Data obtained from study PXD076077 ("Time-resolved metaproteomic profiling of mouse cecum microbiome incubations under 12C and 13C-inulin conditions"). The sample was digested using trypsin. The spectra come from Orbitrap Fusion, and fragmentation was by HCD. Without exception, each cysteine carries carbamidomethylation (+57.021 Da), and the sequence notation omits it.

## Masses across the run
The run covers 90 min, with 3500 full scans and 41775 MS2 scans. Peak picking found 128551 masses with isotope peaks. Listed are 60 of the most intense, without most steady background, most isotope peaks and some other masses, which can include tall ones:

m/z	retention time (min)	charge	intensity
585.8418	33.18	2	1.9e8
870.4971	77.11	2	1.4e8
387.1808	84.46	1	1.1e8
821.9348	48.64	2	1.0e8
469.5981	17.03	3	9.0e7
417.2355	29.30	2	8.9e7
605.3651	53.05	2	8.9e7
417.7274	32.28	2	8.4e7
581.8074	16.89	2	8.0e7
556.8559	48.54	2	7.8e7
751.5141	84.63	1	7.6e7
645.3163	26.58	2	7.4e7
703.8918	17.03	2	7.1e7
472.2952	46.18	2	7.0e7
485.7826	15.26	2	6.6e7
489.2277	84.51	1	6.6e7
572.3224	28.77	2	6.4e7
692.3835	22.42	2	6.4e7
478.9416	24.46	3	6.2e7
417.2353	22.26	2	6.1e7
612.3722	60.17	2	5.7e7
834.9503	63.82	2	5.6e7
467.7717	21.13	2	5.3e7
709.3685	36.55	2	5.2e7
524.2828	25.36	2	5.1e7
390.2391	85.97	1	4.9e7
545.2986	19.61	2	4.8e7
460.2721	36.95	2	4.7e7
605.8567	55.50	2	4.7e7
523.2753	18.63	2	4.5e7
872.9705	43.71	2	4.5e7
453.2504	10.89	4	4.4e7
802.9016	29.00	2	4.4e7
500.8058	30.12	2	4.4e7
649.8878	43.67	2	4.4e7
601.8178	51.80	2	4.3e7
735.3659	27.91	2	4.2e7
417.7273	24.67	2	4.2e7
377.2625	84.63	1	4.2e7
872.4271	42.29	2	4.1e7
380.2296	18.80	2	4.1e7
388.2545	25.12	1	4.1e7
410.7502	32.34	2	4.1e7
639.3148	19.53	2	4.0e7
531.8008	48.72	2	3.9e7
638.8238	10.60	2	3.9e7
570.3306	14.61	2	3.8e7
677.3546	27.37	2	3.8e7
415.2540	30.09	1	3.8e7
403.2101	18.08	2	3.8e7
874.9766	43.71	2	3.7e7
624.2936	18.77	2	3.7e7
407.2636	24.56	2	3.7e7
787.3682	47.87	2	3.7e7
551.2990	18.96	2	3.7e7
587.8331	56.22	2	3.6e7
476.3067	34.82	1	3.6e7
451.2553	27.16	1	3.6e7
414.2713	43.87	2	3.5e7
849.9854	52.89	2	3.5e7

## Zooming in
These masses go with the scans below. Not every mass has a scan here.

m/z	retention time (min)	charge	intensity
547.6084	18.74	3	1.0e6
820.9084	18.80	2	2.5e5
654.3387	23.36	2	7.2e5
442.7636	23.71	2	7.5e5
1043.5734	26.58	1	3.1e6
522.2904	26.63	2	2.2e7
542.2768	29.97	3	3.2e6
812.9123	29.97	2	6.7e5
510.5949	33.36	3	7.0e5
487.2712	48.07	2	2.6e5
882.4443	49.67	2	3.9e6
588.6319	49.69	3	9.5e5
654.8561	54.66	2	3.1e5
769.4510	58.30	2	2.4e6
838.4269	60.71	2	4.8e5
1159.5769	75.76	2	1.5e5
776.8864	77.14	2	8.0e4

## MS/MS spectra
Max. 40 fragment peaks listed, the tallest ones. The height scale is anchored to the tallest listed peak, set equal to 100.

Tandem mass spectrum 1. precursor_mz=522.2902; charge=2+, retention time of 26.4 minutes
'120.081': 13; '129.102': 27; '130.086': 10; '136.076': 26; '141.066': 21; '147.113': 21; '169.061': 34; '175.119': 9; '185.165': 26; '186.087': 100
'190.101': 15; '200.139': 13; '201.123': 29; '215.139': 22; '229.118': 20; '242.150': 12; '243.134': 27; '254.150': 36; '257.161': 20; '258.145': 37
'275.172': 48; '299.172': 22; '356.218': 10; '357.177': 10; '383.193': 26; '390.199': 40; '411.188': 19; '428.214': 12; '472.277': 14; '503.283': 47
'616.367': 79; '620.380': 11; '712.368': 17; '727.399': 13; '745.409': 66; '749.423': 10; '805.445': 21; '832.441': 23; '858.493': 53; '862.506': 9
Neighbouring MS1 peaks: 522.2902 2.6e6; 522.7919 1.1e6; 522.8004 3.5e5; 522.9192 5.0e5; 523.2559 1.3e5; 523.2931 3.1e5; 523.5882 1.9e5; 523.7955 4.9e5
Candidates, best first:
- ANLEIIDQK [0.99]
Annotated peaks: b2+ at 186.087, y5+ at 616.367, y6+ at 745.409, y7+ at 858.493, y2+ at 275.172, y4+ at 503.283, y3+ at 390.199, y2-NH3+ at 258.145, b2-NH3+ at 169.061, int. ID-CO at 201.123, int. LE at 243.134, y1-H2O+ at 129.102, int. LE-CO at 215.139, b3+ at 299.172, y1+ at 147.113, int. ID at 229.118, y2-H2O+ at 257.161, b4-NH3+ at 411.188, y6-H2O+ at 727.399, b4+ at 428.214, y1-NH3+ at 130.086, int. LEI at 356.218, int. NLE at 357.177

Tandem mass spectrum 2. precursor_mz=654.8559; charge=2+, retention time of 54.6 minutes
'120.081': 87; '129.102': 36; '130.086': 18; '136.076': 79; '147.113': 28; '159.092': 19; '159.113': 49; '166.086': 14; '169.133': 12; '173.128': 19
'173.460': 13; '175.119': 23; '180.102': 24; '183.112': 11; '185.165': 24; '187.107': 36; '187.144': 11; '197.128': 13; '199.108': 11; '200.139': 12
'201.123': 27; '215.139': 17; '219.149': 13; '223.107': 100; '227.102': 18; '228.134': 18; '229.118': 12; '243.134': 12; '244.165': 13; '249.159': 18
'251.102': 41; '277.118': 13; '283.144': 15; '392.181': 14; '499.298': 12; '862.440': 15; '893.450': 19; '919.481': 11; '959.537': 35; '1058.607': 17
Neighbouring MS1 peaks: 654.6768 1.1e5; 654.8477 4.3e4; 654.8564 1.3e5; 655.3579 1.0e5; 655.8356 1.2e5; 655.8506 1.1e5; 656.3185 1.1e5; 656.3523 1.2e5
Candidates, best first:
- SYVSEQLELLK [0.90]
Annotated peaks: a2+ at 223.107, imm Y at 136.076, b2+ at 251.102, y1-H2O+ at 129.102, y8+ at 959.537, y1+ at 147.113, y1-NH3+ at 130.086, y9+ at 1058.607

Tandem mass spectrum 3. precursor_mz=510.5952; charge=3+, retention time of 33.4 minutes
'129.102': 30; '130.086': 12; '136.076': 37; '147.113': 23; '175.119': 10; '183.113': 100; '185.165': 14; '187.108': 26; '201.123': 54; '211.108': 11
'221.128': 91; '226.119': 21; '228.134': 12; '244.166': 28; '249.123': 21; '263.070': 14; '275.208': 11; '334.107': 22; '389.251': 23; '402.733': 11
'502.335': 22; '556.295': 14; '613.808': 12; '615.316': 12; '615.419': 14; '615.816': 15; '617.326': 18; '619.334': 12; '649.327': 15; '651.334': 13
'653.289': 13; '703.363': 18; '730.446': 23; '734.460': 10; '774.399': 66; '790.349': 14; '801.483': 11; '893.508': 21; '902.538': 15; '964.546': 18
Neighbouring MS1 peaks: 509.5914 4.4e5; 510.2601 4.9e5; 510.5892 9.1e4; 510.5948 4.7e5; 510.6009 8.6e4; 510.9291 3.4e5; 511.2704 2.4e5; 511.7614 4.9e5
Candidates, best first:
- APQAAGKIHSDFER selected as M+3 [0.55]
- APQ[Deamidated]AAGKIHSDFER selected as M+2 [0.05]
Annotated peaks for the leading candidate: y3++ at 226.119, y11++ at 615.816, y6+ at 790.349, y5+ at 653.289, y1+ at 175.119

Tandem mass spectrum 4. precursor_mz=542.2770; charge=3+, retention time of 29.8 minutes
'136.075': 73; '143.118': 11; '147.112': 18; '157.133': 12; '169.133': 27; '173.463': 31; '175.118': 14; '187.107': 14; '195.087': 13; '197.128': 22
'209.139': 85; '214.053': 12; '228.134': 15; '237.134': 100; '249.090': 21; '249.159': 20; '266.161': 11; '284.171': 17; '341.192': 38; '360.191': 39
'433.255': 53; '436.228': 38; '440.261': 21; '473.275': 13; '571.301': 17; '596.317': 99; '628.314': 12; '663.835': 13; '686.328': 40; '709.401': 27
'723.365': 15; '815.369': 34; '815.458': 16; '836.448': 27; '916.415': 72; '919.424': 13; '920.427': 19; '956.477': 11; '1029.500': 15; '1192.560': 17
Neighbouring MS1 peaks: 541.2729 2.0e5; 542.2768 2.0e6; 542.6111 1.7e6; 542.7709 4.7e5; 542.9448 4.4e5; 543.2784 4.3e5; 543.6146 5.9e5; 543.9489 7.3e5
Candidates, best first:
- HVPVYITEDMVGHK [0.99]
Annotated peaks: b2+ at 237.134, b5+ at 596.317, a2+ at 209.139, imm Y at 136.075, y8+ at 916.415, b4+ at 433.255, y6+ at 686.328, int. PVY at 360.191, y3+ at 341.192, y7+ at 815.369, int. VP-CO at 169.133, b6+ at 709.401, int. VP at 197.128, y4+ at 440.261, y1+ at 147.112, y2+ at 284.171, y10+ at 1192.560, y5+ at 571.301, y9+ at 1029.500, int. GH at 195.087, int. PVYI at 473.275, y2-H2O+ at 266.161

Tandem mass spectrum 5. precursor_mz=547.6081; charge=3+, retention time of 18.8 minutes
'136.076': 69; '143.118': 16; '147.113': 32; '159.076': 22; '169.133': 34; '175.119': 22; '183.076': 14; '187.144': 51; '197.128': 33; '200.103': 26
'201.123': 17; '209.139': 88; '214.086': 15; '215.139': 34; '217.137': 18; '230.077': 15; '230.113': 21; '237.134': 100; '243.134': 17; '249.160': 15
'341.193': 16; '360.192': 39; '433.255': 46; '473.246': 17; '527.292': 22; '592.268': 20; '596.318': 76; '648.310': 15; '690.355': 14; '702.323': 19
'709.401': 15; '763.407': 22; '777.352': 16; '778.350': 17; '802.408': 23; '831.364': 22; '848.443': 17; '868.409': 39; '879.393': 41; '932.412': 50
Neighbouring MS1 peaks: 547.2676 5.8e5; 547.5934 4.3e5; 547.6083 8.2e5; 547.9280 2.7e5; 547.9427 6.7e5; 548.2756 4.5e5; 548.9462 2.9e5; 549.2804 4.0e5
Compared with scan 4, this peptide measures about 15.99 Da heavier. The peaks in common include that scan's b2+, b4+, b5+, b6+, y1+ and y3+. Shifted by that mass: scan 4's y6+ to 702.323, y7+ to 831.364, y8+ to 932.412.
Candidates, best first:
- HVPVYITEDM[Oxidation]VGHK [0.99]
Annotated peaks: b2+ at 237.134, a2+ at 209.139, b5+ at 596.318, imm Y at 136.076, int. IT-CO at 187.144, y8+ at 932.412, b4+ at 433.255, int. PVY at 360.192, y8-CH4SO+ at 868.409, int. VP-CO at 169.133, int. IT at 215.139, int. VP at 197.128, y1+ at 147.113, y7+ at 831.364, y6+ at 702.323, y3+ at 341.193, b6+ at 709.401

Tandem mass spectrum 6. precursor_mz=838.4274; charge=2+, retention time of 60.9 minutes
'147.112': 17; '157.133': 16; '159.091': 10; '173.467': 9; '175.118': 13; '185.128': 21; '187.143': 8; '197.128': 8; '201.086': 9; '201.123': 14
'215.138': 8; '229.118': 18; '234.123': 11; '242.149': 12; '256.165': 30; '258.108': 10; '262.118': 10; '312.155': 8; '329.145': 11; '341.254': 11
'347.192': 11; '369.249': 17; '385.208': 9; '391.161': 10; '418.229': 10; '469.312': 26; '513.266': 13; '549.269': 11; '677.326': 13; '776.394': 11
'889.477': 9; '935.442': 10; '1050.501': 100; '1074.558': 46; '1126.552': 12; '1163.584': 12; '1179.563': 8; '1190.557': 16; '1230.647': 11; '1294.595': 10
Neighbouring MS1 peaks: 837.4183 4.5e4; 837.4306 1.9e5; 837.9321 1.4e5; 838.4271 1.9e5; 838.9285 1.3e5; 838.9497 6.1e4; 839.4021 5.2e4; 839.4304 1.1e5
Candidates, best first:
- IAGE[Methyl]QLPCVFDVSAR [0.40]
Annotated peaks: y9+ at 1050.501, b2+ at 185.128, a2+ at 157.133, y6-NH3+ at 677.326, y1+ at 175.118, b5+ at 513.266, y10+ at 1163.584, b3+ at 242.149, y7-NH3+ at 776.394, int. GE[Methyl]Q at 329.145, y8-H2O+ at 935.442, b4+ at 385.208

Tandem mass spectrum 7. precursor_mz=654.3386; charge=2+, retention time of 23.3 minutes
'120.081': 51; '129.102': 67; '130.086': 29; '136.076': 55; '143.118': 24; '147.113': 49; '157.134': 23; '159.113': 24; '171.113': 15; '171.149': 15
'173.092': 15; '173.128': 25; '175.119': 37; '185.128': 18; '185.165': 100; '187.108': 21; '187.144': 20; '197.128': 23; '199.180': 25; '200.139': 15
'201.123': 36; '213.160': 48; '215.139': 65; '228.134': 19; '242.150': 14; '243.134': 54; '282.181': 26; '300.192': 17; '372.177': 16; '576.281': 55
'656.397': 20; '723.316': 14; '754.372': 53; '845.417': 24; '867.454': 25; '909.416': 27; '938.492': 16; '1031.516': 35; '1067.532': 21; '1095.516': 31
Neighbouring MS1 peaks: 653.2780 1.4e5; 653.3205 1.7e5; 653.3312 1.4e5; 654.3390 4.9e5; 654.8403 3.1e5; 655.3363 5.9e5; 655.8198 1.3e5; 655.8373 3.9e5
Candidates, best first:
- IVSVSVM[Oxidation]PCTAK [0.99]
Annotated peaks: a2+ at 185.165, y1-H2O+ at 129.102, y5+ at 576.281, y1+ at 147.113, b2+ at 213.160, y2-NH3+ at 201.123, y10-CH4SO+ at 1031.516, y10+ at 1095.516, y1-NH3+ at 130.086, y8+ at 909.416, b3-H2O+ at 282.181, y8-CH4SO+ at 845.417, b3+ at 300.192, y2-H2O+ at 200.139, y6+ at 723.316
Another precursor seems to contribute: IEEALGSTAQYK (2+, m/z 655.34): b2+ at 243.134, b3+ at 372.177, y7+ at 754.372, y8+ at 867.454, y9+ at 938.492, y10+ at 1067.532

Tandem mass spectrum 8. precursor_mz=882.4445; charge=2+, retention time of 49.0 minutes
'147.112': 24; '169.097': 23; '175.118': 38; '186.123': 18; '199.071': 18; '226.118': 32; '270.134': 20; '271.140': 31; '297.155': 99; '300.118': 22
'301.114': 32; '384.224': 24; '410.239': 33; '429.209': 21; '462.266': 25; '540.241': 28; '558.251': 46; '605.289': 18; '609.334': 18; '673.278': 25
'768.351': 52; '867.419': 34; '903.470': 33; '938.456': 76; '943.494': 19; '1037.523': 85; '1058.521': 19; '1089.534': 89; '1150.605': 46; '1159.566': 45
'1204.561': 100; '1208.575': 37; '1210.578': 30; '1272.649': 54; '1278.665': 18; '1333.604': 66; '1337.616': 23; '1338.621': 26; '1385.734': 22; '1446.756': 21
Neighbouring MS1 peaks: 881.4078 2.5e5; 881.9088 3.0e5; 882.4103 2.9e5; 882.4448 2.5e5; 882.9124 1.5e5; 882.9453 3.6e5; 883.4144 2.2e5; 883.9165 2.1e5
Candidates, best first:
- DTTPAQIVAVYNNTEK [0.99]
Annotated peaks: int. PAQ at 297.155, y9+ at 1037.523, y8+ at 938.456, y6+ at 768.351, y10+ at 1150.605, y7+ at 867.419, int. PAQI at 410.239, y1+ at 147.112, b3-H2O+ at 300.118, y13+ at 1446.756, y5+ at 605.289, b2-H2O+ at 199.071, y11+ at 1278.665

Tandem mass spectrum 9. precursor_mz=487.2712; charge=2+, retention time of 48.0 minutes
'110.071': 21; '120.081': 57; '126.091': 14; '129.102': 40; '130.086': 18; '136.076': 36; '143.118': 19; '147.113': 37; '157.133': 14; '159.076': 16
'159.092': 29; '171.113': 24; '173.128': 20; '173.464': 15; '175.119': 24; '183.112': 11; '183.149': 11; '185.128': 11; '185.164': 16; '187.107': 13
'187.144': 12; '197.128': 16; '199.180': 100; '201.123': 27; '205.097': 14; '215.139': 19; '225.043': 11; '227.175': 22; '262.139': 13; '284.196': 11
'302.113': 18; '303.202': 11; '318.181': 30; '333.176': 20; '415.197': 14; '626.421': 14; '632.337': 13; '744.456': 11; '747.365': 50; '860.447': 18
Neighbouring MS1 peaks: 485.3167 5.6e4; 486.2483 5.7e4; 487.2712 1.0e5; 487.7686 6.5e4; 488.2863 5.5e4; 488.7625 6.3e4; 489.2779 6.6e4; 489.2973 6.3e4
Candidates, best first:
- LLDWIEGK [0.80]
- LLGDEIWK [0.10]
Annotated peaks for the leading candidate: a2+ at 199.180, y6+ at 747.365, y1-H2O+ at 129.102, y1+ at 147.113, imm W at 159.092, b2+ at 227.175, y3+ at 333.176, y7+ at 860.447, y1-NH3+ at 130.086, int. LDW at 415.197, y5+ at 632.337, y2-NH3+ at 187.107

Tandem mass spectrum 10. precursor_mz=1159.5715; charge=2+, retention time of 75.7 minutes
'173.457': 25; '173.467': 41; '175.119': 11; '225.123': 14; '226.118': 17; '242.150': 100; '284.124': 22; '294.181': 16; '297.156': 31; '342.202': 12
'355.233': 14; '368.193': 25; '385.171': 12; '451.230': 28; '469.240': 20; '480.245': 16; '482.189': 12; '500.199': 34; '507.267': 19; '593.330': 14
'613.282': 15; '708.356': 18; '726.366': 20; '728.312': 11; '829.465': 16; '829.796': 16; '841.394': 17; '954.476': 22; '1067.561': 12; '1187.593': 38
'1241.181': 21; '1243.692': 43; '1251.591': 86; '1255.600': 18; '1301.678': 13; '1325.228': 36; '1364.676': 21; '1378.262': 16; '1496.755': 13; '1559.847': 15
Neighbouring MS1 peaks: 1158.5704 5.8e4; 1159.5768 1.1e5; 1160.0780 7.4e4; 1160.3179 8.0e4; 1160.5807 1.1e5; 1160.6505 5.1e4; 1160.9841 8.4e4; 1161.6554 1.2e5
Candidates, best first:
- ILDPGETDILPGELM[Oxidation]DIGEFK [0.60]
- ILDPGETDILP[Oxidation]GELMDIGEFK [0.30]
Annotated peaks for the leading candidate: y11+ at 1251.591, y11-CH4SO+ at 1187.593, int. PGETD at 500.199, int. PGE at 284.124, b9+ at 954.476, y12+ at 1364.676, b7+ at 726.366, y6+ at 708.356, b8+ at 841.394, y4+ at 480.245, y2+ at 294.181, int. PGETDI at 613.282, y5+ at 593.330, b3+ at 342.202, int. PGET at 385.171, b10+ at 1067.561

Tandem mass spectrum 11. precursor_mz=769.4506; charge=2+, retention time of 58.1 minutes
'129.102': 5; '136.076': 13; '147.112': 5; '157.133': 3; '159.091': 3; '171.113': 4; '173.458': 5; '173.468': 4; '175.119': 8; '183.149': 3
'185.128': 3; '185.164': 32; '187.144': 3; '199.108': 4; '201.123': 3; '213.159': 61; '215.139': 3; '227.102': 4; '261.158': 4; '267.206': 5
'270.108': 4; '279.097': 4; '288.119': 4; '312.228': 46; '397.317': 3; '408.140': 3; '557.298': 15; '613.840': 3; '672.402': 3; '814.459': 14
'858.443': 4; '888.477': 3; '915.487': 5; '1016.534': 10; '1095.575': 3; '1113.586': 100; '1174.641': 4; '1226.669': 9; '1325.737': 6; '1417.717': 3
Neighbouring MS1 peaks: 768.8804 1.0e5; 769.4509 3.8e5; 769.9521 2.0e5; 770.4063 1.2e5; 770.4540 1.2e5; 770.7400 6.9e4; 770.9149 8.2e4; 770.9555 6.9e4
Candidates, best first:
- VLVIPTNEELAIAR [0.99]
Annotated peaks: y10+ at 1113.586, b2+ at 213.159, b3+ at 312.228, a2+ at 185.164, y10++ at 557.298, y9+ at 1016.534, y11+ at 1226.669, y1+ at 175.119, y12+ at 1325.737, y8+ at 915.487, int. PT-CO at 171.113, int. PT at 199.108, y11++ at 613.840, y10-H2O+ at 1095.575, int. LA-CO at 157.133, int. LA at 185.128, y6+ at 672.402

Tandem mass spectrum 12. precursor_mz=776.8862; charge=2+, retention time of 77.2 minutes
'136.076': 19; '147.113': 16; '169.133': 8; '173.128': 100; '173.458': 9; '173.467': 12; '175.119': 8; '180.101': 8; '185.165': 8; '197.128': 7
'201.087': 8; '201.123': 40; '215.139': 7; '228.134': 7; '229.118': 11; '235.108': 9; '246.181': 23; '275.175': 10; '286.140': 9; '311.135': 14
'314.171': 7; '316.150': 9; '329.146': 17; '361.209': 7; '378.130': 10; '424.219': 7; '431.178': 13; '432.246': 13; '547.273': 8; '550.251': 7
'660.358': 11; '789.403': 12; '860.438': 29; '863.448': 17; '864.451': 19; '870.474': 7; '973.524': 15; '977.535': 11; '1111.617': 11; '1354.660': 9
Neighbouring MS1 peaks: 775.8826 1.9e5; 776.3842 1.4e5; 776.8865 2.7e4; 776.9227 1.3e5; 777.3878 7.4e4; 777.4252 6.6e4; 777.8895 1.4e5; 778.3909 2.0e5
Candidates, best first:
- SLDDFIAEIDADVK selected as M+2 [0.99]
Annotated peaks: a2+ at 173.128, b2+ at 201.123, y8+ at 860.438, y2+ at 246.181, y1+ at 147.113, y9+ at 973.524, b4+ at 431.178, y4+ at 432.246, y7+ at 789.403, y6+ at 660.358, int. LD at 229.118, int. DDF at 378.130, b3+ at 316.150, int. ADV at 286.140, y5+ at 547.273, int. AE at 201.087, y3+ at 361.209, int. IAE at 314.171

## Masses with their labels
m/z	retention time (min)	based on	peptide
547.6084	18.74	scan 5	HVPVYITEDM[Oxidation]VGHK
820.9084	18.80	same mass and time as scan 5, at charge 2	HVPVYITEDM[Oxidation]VGHK
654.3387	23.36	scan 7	IVSVSVM[Oxidation]PCTAK
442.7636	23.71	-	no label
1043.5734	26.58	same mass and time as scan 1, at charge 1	ANLEIIDQK
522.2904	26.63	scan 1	ANLEIIDQK
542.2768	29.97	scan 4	HVPVYITEDMVGHK
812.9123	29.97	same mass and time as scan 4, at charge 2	HVPVYITEDMVGHK
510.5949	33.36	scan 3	APQAAGKIHSDFER selected as M+3 (uncertain)
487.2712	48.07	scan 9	LLDWIEGK (uncertain)
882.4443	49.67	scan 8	DTTPAQIVAVYNNTEK
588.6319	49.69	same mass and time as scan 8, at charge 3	DTTPAQIVAVYNNTEK
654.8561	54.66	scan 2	SYVSEQLELLK
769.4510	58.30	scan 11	VLVIPTNEELAIAR
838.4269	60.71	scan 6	IAGE[Methyl]QLPCVFDVSAR (only a guess)
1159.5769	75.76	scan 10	ILDPGETDILPGELM[Oxidation]DIGEFK (site uncertain)
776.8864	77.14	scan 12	SLDDFIAEIDADVK selected as M+2